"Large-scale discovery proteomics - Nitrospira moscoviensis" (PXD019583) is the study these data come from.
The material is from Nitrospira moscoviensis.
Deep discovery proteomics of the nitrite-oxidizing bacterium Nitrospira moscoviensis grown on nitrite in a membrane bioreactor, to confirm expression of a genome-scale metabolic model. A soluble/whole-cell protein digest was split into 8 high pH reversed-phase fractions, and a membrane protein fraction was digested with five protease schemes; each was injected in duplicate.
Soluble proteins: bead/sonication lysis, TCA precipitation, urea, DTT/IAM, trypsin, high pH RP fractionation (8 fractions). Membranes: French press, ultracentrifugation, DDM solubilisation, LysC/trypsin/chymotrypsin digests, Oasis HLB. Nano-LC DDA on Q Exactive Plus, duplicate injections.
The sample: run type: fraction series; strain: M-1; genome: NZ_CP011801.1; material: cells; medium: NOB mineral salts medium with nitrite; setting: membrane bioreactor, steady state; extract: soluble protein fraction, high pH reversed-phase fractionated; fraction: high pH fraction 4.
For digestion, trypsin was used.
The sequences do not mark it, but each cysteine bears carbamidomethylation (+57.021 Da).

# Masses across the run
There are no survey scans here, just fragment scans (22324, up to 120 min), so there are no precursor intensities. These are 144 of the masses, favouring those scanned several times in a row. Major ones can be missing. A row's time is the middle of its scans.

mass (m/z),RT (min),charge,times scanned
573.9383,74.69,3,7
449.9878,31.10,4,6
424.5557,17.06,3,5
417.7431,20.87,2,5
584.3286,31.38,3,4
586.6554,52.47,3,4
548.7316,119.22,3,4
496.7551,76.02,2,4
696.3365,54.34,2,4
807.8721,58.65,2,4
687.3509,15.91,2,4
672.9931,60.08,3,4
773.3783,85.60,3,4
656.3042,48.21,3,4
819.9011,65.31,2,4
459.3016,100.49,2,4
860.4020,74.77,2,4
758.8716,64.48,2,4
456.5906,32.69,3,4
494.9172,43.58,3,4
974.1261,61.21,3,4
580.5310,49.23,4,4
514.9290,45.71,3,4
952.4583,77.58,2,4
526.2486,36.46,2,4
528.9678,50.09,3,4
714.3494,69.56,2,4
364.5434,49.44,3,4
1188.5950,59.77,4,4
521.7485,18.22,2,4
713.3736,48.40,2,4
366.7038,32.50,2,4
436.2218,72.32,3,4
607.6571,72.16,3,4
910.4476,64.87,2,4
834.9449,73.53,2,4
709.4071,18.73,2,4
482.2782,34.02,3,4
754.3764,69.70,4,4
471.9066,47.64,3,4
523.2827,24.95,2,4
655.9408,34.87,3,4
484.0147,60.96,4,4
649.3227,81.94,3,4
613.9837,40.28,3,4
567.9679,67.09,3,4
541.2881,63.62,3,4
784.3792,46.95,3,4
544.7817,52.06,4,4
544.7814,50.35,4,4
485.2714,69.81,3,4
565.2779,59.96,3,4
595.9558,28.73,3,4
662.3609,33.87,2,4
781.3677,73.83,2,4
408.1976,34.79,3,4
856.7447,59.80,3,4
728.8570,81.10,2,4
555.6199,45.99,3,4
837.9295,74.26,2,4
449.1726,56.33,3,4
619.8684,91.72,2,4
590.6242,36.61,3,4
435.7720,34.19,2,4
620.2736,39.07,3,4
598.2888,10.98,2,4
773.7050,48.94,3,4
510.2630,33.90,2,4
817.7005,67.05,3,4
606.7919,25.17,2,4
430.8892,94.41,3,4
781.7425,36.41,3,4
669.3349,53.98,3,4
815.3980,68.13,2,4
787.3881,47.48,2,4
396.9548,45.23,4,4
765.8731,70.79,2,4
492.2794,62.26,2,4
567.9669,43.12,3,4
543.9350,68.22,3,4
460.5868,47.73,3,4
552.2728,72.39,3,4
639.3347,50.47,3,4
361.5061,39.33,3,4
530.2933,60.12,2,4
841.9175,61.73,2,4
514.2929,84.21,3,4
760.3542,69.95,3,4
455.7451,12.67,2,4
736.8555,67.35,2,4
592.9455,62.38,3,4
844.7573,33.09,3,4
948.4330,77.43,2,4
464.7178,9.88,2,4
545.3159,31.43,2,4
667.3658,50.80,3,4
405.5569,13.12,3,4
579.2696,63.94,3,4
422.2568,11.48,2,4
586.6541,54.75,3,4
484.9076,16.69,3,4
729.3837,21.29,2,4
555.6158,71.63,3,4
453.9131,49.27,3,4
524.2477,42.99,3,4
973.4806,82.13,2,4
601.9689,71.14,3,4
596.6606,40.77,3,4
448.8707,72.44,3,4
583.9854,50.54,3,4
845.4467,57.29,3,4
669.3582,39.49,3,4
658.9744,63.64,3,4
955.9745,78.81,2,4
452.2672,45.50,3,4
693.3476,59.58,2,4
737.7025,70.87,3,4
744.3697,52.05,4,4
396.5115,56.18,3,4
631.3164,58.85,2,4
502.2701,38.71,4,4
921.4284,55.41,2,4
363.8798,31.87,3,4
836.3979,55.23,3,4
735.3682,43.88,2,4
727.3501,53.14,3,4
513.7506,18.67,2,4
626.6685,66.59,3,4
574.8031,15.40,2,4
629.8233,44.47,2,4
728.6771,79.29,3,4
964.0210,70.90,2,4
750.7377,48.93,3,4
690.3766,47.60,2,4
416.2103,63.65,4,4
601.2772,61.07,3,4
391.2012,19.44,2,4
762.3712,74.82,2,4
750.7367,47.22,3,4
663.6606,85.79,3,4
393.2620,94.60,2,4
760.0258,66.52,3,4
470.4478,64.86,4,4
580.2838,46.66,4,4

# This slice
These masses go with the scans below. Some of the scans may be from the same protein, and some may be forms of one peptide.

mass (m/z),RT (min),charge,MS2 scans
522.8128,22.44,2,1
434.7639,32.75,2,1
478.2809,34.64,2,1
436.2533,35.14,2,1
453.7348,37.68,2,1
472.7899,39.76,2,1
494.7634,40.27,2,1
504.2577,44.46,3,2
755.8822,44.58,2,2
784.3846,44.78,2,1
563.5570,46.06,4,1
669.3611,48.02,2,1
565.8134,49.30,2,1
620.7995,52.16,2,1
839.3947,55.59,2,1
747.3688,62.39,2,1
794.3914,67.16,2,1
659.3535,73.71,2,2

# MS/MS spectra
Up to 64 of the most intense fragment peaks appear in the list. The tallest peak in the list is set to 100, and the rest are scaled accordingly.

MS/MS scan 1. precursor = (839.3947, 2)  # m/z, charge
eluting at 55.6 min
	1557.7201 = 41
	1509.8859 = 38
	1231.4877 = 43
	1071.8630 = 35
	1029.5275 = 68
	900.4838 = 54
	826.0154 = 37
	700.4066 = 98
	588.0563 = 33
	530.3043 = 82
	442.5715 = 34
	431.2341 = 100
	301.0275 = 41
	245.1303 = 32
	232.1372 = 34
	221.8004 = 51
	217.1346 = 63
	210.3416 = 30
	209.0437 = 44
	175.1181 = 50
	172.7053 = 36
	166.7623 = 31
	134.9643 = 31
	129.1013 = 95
Top hit: MIEQM[Oxidation]EAEGIVGAAGR, 98%
Source protein: DNA translocase FtsK 2 (ftsK, A0A0K2G7I9)
Explained peaks:
175.1181,y(1)
217.1346,a(2)
232.1372,y(2)
245.1303,b(2)
431.2341,y(5)
530.3043,y(6)
700.4066,y(8)
900.4838,y(10)
1029.5275,y(11)

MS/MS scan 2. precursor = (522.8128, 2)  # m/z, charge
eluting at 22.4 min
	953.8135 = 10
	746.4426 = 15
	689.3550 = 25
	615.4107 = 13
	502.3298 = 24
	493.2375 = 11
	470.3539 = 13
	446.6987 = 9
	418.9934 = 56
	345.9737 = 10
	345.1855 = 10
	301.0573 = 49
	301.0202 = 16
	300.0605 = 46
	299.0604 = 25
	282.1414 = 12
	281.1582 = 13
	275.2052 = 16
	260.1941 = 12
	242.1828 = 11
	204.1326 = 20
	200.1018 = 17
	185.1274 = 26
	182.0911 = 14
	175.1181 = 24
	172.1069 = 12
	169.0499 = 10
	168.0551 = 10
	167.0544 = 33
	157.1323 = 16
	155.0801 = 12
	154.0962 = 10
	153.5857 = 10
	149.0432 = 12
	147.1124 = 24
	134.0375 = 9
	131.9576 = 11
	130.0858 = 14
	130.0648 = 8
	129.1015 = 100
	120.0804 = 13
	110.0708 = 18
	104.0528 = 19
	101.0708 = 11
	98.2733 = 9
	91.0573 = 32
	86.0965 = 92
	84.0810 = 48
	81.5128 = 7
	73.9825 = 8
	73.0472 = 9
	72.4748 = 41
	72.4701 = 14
Top hit: QAVMLGGIKK, 99%
Source protein: UDP-2,3-diacylglucosamine pyrophosphatase (NITMOv2_3535, A0A0K2GH48)
Explained peaks:
84.0810,immonium K-NH3
86.0965,immonium L/I
101.0708,a(1)
104.0528,immonium M
129.1015,y(1)-H2O
130.0858,y(1)-NH3
147.1124,y(1)
172.1069,a(2)
182.0911,b(2)-H2O
200.1018,b(2)
275.2052,y(2)
281.1582,b(3)-H2O
282.1414,b(3)-NH3
502.3298,y(5)
615.4107,y(6)
746.4426,y(7)

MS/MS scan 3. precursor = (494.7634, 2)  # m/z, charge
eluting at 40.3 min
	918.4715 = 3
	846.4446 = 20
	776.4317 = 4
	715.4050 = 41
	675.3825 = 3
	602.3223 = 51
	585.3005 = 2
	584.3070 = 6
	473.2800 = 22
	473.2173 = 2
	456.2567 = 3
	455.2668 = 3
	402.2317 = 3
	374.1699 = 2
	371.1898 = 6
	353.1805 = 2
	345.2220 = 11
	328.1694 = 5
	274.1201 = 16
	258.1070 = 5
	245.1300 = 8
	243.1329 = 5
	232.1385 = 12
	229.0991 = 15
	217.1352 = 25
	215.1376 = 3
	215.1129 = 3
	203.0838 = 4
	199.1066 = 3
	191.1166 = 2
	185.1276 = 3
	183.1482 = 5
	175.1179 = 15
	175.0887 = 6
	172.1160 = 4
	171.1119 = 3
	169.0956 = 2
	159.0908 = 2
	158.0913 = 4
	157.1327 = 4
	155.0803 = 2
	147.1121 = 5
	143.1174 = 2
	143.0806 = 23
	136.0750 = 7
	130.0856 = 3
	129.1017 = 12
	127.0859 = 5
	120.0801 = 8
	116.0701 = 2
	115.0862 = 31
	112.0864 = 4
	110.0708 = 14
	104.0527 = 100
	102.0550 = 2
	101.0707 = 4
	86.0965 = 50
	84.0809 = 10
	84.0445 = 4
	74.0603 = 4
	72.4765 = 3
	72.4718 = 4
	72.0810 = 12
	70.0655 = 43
Top hit: AAMLEQLGR, 99%
Source protein: GTP 3',8-cyclase (moaA, A0A0K2GA69)
Explained peaks:
84.0445,immonium E-H2O
86.0965,immonium L/I
101.0707,immonium Q
102.0550,immonium E
104.0527,immonium M
112.0864,immonium R-NH3
115.0862,a(2)
143.0806,b(2)
143.1174,internal LG-CO
158.0913,y(1)-NH3
171.1119,internal LG
175.0887,internal AM-CO
175.1179,y(1)
203.0838,internal AM
215.1129,y(2)-NH3
215.1376,internal LE-CO
217.1352,internal ML-CO
232.1385,y(2)
243.1329,internal LE
245.1300,internal ML
258.1070,internal EQ
274.1201,b(3)
345.2220,y(3)
353.1805,internal LEQ-H2O
371.1898,internal LEQ
374.1699,internal MLE
455.2668,y(4)-H2O
456.2567,y(4)-NH3
473.2800,y(4)
584.3070,y(5)-H2O
585.3005,y(5)-NH3
602.3223,y(5)
715.4050,y(6)
846.4446,y(7)

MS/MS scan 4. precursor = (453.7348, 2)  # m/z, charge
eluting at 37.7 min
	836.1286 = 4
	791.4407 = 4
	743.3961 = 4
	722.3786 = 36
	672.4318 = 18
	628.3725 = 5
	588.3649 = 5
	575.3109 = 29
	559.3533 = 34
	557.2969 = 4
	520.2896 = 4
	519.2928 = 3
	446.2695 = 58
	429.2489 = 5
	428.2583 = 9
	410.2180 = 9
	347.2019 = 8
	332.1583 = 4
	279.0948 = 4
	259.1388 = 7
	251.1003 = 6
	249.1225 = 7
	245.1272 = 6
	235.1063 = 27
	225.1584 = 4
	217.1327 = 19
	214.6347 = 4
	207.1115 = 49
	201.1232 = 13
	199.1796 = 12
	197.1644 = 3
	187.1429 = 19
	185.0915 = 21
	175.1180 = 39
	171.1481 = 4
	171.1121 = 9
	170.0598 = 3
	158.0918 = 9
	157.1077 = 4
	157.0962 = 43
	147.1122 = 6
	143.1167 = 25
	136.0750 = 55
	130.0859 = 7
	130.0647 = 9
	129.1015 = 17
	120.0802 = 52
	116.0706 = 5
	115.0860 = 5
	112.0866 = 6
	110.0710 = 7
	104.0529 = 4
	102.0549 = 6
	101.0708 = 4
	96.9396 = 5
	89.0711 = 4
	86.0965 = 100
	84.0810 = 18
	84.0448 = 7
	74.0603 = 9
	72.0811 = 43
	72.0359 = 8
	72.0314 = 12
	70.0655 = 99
Top hit: SPFESLAR, 99%
Source protein: DNA-3-methyladenine glycosylase II (mag, A0A0K2G7B4)
Explained peaks:
70.0655,immonium P
84.0448,immonium E-H2O
86.0965,immonium L/I
102.0549,immonium E
112.0866,immonium R-NH3
120.0802,immonium F
157.0962,a(2)
157.1077,y(1)-H2O
158.0918,y(1)-NH3
175.1180,y(1)
185.0915,b(2)
201.1232,internal SL
214.6347,y(4)-H2O^2
217.1327,internal PF-CO
245.1272,internal PF
332.1583,b(3)
410.2180,y(7)^2
428.2583,y(4)-H2O
446.2695,y(4)
557.2969,y(5)-H2O
575.3109,y(5)
722.3786,y(6)

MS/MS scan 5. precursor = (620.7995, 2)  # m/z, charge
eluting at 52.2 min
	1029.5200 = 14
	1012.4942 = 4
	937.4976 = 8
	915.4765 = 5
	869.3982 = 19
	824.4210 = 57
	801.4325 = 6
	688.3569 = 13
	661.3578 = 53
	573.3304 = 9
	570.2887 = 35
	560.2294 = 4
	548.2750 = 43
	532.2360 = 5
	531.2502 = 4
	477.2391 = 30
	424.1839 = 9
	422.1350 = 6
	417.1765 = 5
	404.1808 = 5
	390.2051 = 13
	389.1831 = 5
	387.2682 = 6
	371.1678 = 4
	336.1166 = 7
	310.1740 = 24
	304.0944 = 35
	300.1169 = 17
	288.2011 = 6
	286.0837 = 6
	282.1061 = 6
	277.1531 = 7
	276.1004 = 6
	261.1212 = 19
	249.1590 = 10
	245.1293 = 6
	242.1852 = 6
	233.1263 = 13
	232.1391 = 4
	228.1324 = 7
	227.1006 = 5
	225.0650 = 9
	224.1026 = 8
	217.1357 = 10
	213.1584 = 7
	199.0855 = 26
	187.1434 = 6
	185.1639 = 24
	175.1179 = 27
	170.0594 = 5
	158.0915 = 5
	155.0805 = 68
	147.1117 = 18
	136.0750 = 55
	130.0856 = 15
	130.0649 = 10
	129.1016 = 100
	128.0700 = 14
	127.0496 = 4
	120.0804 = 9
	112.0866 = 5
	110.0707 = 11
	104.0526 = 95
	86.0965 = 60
Top hit: GDMLYLASGTGR, 99%
Source protein: DNA translocase FtsK 2 (ftsK, A0A0K2G7I9)
Explained peaks:
86.0965,immonium L/I
104.0526,immonium M
112.0866,immonium R-NH3
136.0750,immonium Y
158.0915,y(1)-NH3
175.1179,y(1)
217.1357,internal ML-CO
232.1391,y(2)
245.1293,internal ML
249.1590,internal LY-CO
276.1004,a(3)
277.1531,internal LY
286.0837,b(3)-H2O
304.0944,b(3)
389.1831,a(4)
390.2051,y(4)
417.1765,b(4)
477.2391,y(5)
531.2502,y(6)-NH3
548.2750,y(6)
661.3578,y(7)
824.4210,y(8)
937.4976,y(9)
Looks chimeric with: VINNLDADLVR (2+, m/z 621.34): b(2) 213.1584, y(3) 387.2682, y(5) 573.3304, y(6) 688.3569, y(9) 1029.5200

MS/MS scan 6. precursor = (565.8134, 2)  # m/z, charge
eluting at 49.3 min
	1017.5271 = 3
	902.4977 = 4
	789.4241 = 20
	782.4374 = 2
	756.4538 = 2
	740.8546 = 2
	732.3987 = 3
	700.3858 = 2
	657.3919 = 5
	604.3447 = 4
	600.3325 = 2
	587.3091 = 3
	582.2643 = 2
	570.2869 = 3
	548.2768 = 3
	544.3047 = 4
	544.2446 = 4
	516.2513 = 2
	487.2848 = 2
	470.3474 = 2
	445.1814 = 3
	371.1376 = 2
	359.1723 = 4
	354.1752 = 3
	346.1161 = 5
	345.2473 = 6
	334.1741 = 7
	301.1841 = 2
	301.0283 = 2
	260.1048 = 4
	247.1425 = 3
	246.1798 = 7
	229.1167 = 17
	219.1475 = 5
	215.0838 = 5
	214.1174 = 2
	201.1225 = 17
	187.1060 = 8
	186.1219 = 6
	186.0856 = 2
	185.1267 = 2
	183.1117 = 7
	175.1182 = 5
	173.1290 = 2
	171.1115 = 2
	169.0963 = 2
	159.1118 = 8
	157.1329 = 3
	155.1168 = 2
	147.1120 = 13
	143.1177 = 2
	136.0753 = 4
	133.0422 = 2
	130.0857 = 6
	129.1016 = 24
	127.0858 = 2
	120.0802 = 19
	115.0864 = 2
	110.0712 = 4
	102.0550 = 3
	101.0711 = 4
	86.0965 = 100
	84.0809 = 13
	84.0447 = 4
Top hit: LDIGQCVVVK, 99%
Source protein: UDP-2,3-diacylglucosamine pyrophosphatase (NITMOv2_3535, A0A0K2GH48)
Explained peaks:
84.0447,immonium Q-NH3
84.0809,immonium K-NH3
86.0965,immonium L/I
101.0711,immonium Q
129.1016,y(1)-H2O
130.0857,y(1)-NH3
133.0422,immonium C(cam)
143.1177,internal IG-CO
147.1120,y(1)
171.1115,internal IG
186.0856,internal GQ
201.1225,a(2)
229.1167,b(2)
246.1798,y(2)
260.1048,internal CV
345.2473,y(3)
346.1161,internal GQC
359.1723,internal CVV
445.1814,internal GQCV
604.3447,y(5)
732.3987,y(6)
789.4241,y(7)
1017.5271,y(9)

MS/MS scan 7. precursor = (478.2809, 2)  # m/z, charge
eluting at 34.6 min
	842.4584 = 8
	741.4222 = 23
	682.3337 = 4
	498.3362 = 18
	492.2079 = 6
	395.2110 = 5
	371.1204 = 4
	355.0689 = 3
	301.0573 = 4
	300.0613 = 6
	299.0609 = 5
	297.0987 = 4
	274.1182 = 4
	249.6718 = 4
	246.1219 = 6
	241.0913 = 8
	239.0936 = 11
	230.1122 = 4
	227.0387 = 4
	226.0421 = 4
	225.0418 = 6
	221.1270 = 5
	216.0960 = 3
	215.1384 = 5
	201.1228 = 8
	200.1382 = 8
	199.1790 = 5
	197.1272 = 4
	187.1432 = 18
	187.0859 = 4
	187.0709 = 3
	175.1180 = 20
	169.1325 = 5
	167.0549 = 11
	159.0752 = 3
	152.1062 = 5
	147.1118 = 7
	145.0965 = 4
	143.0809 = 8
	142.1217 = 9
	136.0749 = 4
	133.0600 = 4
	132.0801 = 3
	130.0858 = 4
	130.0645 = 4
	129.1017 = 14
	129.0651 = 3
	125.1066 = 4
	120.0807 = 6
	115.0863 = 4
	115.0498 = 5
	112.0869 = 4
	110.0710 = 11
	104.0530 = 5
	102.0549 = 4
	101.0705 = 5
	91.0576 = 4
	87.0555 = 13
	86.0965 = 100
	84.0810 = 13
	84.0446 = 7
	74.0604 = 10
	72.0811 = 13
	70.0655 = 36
Top hit: LTGGEPLLR, 95%
Source protein: GTP 3',8-cyclase (moaA, A0A0K2GA69)
Explained peaks:
70.0655,immonium P
74.0604,immonium T
84.0446,immonium E-H2O
86.0965,immonium L/I
87.0555,internal GG-CO
102.0549,immonium E
112.0869,immonium R-NH3
115.0498,internal GG
159.0752,internal TG
175.1180,y(1)
187.0709,internal GE
187.1432,a(2)
197.1272,b(2)-H2O
215.1384,b(2)
216.0960,internal TGG
249.6718,y(4)^2
498.3362,y(4)
741.4222,y(7)
842.4584,y(8)

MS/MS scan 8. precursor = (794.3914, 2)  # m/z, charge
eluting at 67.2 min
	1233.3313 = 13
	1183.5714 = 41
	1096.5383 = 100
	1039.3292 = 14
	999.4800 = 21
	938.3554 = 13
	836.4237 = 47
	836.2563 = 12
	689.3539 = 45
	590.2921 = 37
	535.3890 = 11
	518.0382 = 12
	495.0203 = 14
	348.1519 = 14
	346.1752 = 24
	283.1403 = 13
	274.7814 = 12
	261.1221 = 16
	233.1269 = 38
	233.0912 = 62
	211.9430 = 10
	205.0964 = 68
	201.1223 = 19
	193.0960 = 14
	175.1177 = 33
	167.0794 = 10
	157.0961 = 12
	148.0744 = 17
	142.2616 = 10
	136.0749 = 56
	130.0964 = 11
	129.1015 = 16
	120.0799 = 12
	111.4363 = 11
Top hit: no reliable match

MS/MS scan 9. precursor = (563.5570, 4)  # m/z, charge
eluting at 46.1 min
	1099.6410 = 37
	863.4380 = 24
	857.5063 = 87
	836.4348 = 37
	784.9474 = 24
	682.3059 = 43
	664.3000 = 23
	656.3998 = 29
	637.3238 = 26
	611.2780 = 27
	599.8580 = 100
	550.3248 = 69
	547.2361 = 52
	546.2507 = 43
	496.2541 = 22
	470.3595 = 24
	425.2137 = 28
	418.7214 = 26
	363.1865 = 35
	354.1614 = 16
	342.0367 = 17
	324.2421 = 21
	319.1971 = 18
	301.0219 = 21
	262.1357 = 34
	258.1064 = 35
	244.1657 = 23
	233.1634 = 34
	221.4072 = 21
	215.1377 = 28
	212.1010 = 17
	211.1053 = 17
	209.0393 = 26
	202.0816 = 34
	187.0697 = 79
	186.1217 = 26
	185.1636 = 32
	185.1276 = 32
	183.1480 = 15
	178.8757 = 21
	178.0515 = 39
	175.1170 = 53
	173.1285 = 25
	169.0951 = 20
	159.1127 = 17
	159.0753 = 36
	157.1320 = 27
Top hit: unassigned

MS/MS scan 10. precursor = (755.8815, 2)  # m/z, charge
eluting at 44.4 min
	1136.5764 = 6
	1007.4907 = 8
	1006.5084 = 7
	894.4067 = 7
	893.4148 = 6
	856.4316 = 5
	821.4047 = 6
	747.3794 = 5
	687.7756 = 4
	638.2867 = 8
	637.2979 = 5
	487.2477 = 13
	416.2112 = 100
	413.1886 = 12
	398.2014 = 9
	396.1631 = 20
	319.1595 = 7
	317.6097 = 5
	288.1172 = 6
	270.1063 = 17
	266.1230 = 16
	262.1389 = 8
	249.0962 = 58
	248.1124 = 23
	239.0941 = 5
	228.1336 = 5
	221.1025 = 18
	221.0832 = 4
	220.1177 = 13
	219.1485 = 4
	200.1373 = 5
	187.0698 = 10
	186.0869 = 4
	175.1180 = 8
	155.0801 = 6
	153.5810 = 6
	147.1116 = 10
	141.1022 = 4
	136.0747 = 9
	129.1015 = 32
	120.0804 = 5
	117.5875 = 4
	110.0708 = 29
Top hit: QHFLEAANLAPGDK, 99%
Source protein: Uncharacterized protein (NITMOv2_1456, A0A0K2GAA6)
Explained peaks:
110.0708,immonium H
120.0804,immonium F
129.1015,y(1)-H2O
147.1116,y(1)
155.0801,internal PG
186.0869,internal AN
200.1373,internal NL-CO
228.1336,internal NL
248.1124,b(2)-H2O
249.0962,b(2)-NH3
262.1389,y(2)
266.1230,b(2)
270.1063,internal PGD
319.1595,y(3)
396.1631,b(3)-NH3
398.2014,y(4)-H2O
413.1886,b(3)
416.2112,y(4)
487.2477,y(5)
638.2867,b(5)-NH3
893.4148,b(8)-H2O
894.4067,b(8)-NH3
1006.5084,b(9)-H2O
1007.4907,b(9)-NH3

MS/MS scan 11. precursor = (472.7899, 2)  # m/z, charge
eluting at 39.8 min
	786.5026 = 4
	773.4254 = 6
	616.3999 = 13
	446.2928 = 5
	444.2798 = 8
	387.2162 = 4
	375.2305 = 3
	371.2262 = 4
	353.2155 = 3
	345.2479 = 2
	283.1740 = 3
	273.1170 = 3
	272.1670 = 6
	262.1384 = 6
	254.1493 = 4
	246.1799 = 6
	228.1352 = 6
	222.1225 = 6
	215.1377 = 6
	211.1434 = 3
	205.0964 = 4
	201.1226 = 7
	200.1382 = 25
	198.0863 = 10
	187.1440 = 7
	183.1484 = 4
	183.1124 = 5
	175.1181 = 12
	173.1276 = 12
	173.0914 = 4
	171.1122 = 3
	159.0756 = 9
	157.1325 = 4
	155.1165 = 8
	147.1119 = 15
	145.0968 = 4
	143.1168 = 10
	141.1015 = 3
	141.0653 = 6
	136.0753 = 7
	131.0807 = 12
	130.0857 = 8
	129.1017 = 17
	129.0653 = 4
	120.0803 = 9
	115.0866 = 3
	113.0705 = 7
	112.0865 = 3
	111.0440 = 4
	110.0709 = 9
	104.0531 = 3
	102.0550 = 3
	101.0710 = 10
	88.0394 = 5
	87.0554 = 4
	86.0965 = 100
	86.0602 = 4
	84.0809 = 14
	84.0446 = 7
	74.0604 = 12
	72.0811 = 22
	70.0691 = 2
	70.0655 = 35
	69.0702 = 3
Top hit: GTGLGLTVVK, 99%
Source protein: histidine kinase (NITMOv2_3991, A0A0K2GHE1)
Explained peaks:
72.0811,immonium V
74.0604,immonium T
84.0809,immonium K-NH3
86.0965,immonium L/I
129.1017,y(1)-H2O
130.0857,y(1)-NH3
131.0807,a(2)
141.0653,b(2)-H2O
147.1119,y(1)
159.0756,b(2)
198.0863,b(3)-H2O
228.1352,internal GLG
246.1799,y(2)
345.2479,y(3)
371.2262,internal GLTV
444.2798,y(9)^2
446.2928,y(4)
616.3999,y(6)
786.5026,y(8)

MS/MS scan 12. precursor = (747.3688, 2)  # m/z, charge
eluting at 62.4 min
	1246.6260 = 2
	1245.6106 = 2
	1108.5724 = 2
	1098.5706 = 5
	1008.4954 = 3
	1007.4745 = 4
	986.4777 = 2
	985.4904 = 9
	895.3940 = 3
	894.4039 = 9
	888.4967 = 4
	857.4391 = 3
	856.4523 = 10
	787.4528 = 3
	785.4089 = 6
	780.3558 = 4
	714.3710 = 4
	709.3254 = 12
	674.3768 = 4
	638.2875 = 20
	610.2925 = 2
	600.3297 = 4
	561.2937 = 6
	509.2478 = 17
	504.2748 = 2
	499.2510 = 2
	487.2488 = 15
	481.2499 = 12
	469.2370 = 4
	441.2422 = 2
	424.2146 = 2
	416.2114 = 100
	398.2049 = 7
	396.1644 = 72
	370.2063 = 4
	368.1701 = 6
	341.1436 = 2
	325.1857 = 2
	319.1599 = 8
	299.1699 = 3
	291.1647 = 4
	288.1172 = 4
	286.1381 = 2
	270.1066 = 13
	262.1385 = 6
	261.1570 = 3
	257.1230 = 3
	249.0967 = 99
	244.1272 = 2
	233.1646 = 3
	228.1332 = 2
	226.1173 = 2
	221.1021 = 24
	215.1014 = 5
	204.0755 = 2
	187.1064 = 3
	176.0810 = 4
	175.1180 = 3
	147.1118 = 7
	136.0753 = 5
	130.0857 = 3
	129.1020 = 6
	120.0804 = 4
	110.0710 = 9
Relative to scan 10, this peptide measures about 17.03 Da lighter. The peaks in common include scan 10's y(1), y(2), y(3), y(4) and y(5). Moved by the same mass: that scan's b(2) to 249.0967, b(3) to 396.1644.
Top hit: [Gln->pyro-Glu]-QHFLEAANLAPGDK, 99%
Source protein: Uncharacterized protein (NITMOv2_1456, A0A0K2GAA6)
Explained peaks:
110.0710,immonium H
120.0804,immonium F
129.1020,y(1)-H2O
130.0857,y(1)-NH3
147.1118,y(1)
221.1021,a(2)
226.1173,internal APG
228.1332,internal NL
233.1646,internal FL-CO
244.1272,y(2)-H2O
249.0967,b(2)
257.1230,internal AAN
261.1570,internal FL
262.1385,y(2)
270.1066,internal PGD
299.1699,internal ANL
319.1599,y(3)
341.1436,internal APGD
368.1701,a(3)
370.2063,internal AANL
396.1644,b(3)
398.2049,y(4)-H2O
416.2114,y(4)
469.2370,y(5)-H2O
481.2499,a(4)
487.2488,y(5)
509.2478,b(4)
600.3297,y(6)
610.2925,a(5)
638.2875,b(5)
709.3254,b(6)
714.3710,y(7)
780.3558,b(7)
785.4089,y(8)
856.4523,y(9)
894.4039,b(8)
985.4904,y(10)
1007.4745,b(9)
1098.5706,y(11)

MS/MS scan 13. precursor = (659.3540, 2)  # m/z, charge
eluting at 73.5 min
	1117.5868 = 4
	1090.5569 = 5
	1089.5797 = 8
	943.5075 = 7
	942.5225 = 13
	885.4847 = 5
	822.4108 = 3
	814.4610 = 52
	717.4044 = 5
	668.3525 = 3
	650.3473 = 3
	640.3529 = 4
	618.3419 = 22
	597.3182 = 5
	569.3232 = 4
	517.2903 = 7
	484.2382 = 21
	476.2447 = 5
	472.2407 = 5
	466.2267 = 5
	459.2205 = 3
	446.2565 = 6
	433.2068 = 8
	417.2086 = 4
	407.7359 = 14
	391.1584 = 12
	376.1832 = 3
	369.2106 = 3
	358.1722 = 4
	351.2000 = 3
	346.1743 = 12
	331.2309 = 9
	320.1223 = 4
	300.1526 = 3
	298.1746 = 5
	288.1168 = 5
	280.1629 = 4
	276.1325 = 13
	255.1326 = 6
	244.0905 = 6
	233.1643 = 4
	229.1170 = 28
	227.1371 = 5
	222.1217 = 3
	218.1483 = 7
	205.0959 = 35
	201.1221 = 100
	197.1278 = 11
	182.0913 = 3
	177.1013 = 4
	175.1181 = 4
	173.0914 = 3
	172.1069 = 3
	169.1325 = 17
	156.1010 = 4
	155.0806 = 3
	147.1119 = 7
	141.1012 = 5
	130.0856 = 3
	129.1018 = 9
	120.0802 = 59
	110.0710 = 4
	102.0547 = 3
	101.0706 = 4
Top hit: DIFGAPVTADLAK, 99%
Source protein: DNA translocase FtsK 2 (ftsK, A0A0K2G7I9)
Explained peaks:
120.0802,immonium F
129.1018,y(1)-H2O
130.0856,y(1)-NH3
147.1119,y(1)
155.0806,internal TA-H2O
169.1325,internal PV-CO
173.0914,internal TA
177.1013,internal FG-CO
197.1278,internal PV
201.1221,a(2)
205.0959,internal FG
218.1483,y(2)
229.1170,b(2)
276.1325,internal FGA
280.1629,internal PVT-H2O
288.1168,internal TAD
298.1746,internal PVT
300.1526,internal ADL
331.2309,y(3)
358.1722,b(3)-H2O
369.2106,internal APVT
376.1832,b(3)
407.7359,y(8)^2
433.2068,b(4)
446.2565,y(4)
484.2382,internal PVTAD
517.2903,y(5)
597.3182,internal PVTADL
618.3419,y(6)
650.3473,parent-H2O^2
717.4044,y(7)
814.4610,y(8)
885.4847,y(9)
942.5225,y(10)
1089.5797,y(11)

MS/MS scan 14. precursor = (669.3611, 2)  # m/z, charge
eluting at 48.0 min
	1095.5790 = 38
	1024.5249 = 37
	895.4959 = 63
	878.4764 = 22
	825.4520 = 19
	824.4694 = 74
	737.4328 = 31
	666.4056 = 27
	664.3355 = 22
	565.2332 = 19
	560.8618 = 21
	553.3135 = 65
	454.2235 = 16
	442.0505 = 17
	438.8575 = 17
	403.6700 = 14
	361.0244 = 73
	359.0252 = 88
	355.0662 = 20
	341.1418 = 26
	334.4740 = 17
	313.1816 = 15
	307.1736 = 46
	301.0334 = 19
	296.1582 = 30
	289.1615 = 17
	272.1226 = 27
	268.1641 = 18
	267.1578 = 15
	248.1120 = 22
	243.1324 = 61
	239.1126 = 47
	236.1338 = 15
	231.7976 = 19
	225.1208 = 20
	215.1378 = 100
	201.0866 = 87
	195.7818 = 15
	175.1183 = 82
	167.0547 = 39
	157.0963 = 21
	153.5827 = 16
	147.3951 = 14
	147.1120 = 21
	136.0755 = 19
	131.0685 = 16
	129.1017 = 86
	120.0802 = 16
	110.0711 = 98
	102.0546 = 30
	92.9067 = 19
Top hit: ELAEASALGALHR, 99%
Source protein: histidine kinase (NITMOv2_3991, A0A0K2GHE1)
Explained peaks:
102.0546,a(1)
110.0711,immonium H
175.1183,y(1)
201.0866,internal AE
215.1378,a(2)
225.1208,b(2)-H2O
243.1324,b(2)
272.1226,internal AEA
296.1582,b(3)-H2O
313.1816,internal ALGA
553.3135,y(5)
666.4056,y(6)
737.4328,y(7)
824.4694,y(8)
878.4764,y(9)-NH3
895.4959,y(9)
1024.5249,y(10)
1095.5790,y(11)

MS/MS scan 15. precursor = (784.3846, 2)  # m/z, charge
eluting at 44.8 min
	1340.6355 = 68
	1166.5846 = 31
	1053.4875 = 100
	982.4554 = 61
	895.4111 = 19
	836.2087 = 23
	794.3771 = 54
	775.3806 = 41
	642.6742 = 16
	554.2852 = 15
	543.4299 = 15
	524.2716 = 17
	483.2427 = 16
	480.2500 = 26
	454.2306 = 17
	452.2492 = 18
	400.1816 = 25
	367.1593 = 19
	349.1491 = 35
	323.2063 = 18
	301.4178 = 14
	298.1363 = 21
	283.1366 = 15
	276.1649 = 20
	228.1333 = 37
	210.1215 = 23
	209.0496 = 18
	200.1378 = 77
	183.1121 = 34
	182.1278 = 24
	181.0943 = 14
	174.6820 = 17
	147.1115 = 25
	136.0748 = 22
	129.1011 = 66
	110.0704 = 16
Top hit: QVSSLASTGFGQETR, 99%
Source protein: Uncharacterized protein (NITMOv2_1398, A0A0K2GA51)
Explained peaks:
200.1378,a(2)
210.1215,b(2)-H2O
228.1333,b(2)
276.1649,y(2)
298.1363,b(3)-NH3
775.3806,parent-H2O^2
794.3771,y(7)
895.4111,y(8)
982.4554,y(9)
1053.4875,y(10)
1166.5846,y(11)
1340.6355,y(13)

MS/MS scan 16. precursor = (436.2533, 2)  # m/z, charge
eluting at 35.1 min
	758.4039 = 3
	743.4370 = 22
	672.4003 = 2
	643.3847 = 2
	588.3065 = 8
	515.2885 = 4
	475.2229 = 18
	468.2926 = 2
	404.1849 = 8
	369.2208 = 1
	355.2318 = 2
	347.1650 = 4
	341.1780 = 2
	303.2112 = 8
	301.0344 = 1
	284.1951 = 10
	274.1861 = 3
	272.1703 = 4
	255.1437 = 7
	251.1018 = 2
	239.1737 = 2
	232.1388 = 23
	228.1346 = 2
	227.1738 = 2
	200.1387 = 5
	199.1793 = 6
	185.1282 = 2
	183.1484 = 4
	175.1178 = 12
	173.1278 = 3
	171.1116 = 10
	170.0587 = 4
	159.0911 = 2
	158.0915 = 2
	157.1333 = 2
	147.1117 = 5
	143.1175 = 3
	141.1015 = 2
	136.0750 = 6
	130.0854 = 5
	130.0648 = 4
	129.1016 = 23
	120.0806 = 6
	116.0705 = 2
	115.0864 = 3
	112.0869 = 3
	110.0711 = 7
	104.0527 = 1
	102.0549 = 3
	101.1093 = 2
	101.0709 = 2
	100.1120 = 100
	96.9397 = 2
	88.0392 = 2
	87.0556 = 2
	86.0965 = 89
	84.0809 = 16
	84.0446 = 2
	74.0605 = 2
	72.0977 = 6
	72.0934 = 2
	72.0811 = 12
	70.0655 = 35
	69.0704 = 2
Top hit: IGLIAGN[Deamidated]GR, 99%
Source protein: UDP-2,3-diacylglucosamine pyrophosphatase (NITMOv2_3535, A0A0K2GH48)
Explained peaks:
86.0965,immonium L/I
112.0869,immonium R-NH3
143.1175,a(2)
158.0915,y(1)-NH3
171.1116,b(2)
175.1178,y(1)
232.1388,y(2)
284.1951,b(3)
347.1650,y(3)
355.2318,internal GLIA
404.1849,y(4)
475.2229,y(5)
588.3065,y(6)
758.4039,y(8)

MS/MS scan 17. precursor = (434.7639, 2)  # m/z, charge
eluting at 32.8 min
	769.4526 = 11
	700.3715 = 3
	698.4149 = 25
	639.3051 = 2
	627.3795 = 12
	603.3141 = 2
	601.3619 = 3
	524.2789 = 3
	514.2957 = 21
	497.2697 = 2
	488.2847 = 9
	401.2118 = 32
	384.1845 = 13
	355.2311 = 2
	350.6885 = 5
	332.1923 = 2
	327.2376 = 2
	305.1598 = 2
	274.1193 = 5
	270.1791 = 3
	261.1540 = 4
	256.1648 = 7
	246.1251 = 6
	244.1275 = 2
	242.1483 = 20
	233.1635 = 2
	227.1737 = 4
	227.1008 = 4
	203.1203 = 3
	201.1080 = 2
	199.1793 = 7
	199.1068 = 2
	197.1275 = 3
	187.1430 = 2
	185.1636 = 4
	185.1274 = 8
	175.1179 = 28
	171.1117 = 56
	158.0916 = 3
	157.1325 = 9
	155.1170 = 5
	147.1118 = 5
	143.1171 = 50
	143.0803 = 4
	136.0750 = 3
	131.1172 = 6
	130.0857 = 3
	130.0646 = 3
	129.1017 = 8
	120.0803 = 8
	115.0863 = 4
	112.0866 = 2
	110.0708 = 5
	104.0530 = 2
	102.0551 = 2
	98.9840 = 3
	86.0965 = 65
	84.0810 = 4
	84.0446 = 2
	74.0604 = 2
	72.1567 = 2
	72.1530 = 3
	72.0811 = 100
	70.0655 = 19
Top hit: VAALLPER, 99%
Source protein: DNA translocase FtsK 2 (ftsK, A0A0K2G7I9)
Explained peaks:
70.0655,immonium P
72.0811,immonium V
84.0446,immonium E-H2O
86.0965,immonium L/I
102.0551,immonium E
112.0866,immonium R-NH3
115.0863,internal AA-CO
143.0803,internal AA
143.1171,a(2)
157.1325,internal AL-CO
158.0916,y(1)-NH3
171.1117,b(2)
175.1179,y(1)
185.1274,internal AL
199.1068,internal PE-CO
199.1793,internal LL-CO
227.1008,internal PE
227.1737,internal LL
242.1483,b(3)
256.1648,internal AAL
327.2376,a(4)
355.2311,b(4)
384.1845,y(3)-NH3
401.2118,y(3)
497.2697,y(4)-NH3
514.2957,y(4)
627.3795,y(5)
698.4149,y(6)
769.4526,y(7)

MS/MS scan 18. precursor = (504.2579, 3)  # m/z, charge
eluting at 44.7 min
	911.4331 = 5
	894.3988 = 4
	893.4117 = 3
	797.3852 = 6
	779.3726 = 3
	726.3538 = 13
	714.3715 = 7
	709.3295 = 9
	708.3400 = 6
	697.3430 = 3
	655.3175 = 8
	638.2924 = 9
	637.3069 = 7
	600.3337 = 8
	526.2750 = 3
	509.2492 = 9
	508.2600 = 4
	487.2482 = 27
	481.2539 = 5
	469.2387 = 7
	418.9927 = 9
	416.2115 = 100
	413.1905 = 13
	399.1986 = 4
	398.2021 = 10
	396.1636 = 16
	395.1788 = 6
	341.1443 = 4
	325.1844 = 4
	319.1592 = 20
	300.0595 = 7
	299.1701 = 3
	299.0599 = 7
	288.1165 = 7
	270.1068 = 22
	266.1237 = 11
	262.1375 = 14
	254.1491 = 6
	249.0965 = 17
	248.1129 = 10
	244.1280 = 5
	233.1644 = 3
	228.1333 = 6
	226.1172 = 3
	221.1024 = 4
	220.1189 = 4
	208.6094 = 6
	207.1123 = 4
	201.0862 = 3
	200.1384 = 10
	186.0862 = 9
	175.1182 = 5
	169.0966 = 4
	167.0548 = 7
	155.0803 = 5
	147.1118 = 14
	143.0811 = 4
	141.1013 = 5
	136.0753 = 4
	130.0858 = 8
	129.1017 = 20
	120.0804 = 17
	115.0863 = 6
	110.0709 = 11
The same neutral mass as scan 10, at another charge and at about the same time. The peaks in common include scan 10's b(2), b(3), y(1), y(2), y(3), y(4) and y(5).
Top hit: QHFLEAANLAPGDK, 99%
Source protein: Uncharacterized protein (NITMOv2_1456, A0A0K2GAA6)
Explained peaks:
110.0709,immonium H
115.0863,internal AA-CO
120.0804,immonium F
129.1017,y(1)-H2O
130.0858,y(1)-NH3
141.1013,internal AP-CO
143.0811,internal AA
147.1118,y(1)
155.0803,internal PG
169.0966,internal AP
186.0862,internal AN
200.1384,internal NL-CO
201.0862,internal EA
208.6094,y(4)^2
226.1172,internal APG
228.1333,internal NL
244.1280,y(5)^2
248.1129,b(2)-H2O
249.0965,b(2)-NH3
262.1375,y(2)
266.1237,b(2)
270.1068,internal PGD
299.1701,internal ANL
319.1592,y(3)
341.1443,internal APGD
395.1788,b(3)-H2O
396.1636,b(3)-NH3
398.2021,y(4)-H2O
399.1986,b(7)^2
413.1905,b(3)
416.2115,y(4)
469.2387,y(5)-H2O
487.2482,y(5)
508.2600,b(4)-H2O
509.2492,b(4)-NH3
526.2750,b(4)
600.3337,y(6)
637.3069,b(5)-H2O
638.2924,b(5)-NH3
655.3175,b(5)
697.3430,y(7)-NH3
708.3400,b(6)-H2O
709.3295,b(6)-NH3
714.3715,y(7)
726.3538,b(6)
779.3726,b(7)-H2O
797.3852,b(7)
894.3988,b(8)-NH3
911.4331,b(8)

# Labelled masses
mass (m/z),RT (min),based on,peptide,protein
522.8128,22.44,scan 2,QAVMLGGIKK,"UDP-2,3-diacylglucosamine pyrophosphatase (A0A0K2GH48)"
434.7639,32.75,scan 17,VAALLPER,ftsK
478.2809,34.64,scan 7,LTGGEPLLR,moaA
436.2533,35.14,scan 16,IGLIAGN[Deamidated]GR,"UDP-2,3-diacylglucosamine pyrophosphatase (A0A0K2GH48)"
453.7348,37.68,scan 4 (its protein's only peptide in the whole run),SPFESLAR,mag (rests on one peptide)
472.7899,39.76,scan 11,GTGLGLTVVK,histidine kinase (A0A0K2GHE1)
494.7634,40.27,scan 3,AAMLEQLGR,moaA
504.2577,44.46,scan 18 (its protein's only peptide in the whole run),QHFLEAANLAPGDK,Uncharacterized protein (A0A0K2GAA6) (rests on one peptide)
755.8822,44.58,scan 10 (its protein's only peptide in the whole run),QHFLEAANLAPGDK,Uncharacterized protein (A0A0K2GAA6) (rests on one peptide)
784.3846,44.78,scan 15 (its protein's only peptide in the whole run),QVSSLASTGFGQETR,Uncharacterized protein (A0A0K2GA51) (rests on one peptide)
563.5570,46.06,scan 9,no label,-
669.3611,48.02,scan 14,ELAEASALGALHR,histidine kinase (A0A0K2GHE1)
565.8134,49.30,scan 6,LDIGQCVVVK,"UDP-2,3-diacylglucosamine pyrophosphatase (A0A0K2GH48)"
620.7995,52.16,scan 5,GDMLYLASGTGR,ftsK
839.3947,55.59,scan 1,MIEQM[Oxidation]EAEGIVGAAGR,ftsK
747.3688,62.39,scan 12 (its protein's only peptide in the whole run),[Gln->pyro-Glu]-QHFLEAANLAPGDK,Uncharacterized protein (A0A0K2GAA6) (rests on one peptide)
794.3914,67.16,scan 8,no label,-
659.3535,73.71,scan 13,DIFGAPVTADLAK,ftsK

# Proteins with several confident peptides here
- Scans 1, 5, 13 and 17: 4 peptides of DNA translocase FtsK 2 (ftsK, A0A0K2G7I9). These scans cover residues 206-213, 428-440, 682-693 and 776-791 of its 809 residues.
- Scans 2, 6 and 16: 3 peptides of UDP-2,3-diacylglucosamine pyrophosphatase (NITMOv2_3535, A0A0K2GH48). These scans cover residues 11-19, 77-86 and 172-181 of its 280 residues.
- Scans 3 and 7: 2 peptides of GTP 3',8-cyclase (moaA, A0A0K2GA69). These scans cover residues 76-84 and 218-226 of its 354 residues.
- Scans 11 and 14: 2 peptides of histidine kinase (NITMOv2_3991, A0A0K2GHE1). These scans cover residues 133-145 and 591-600 of its 637 residues.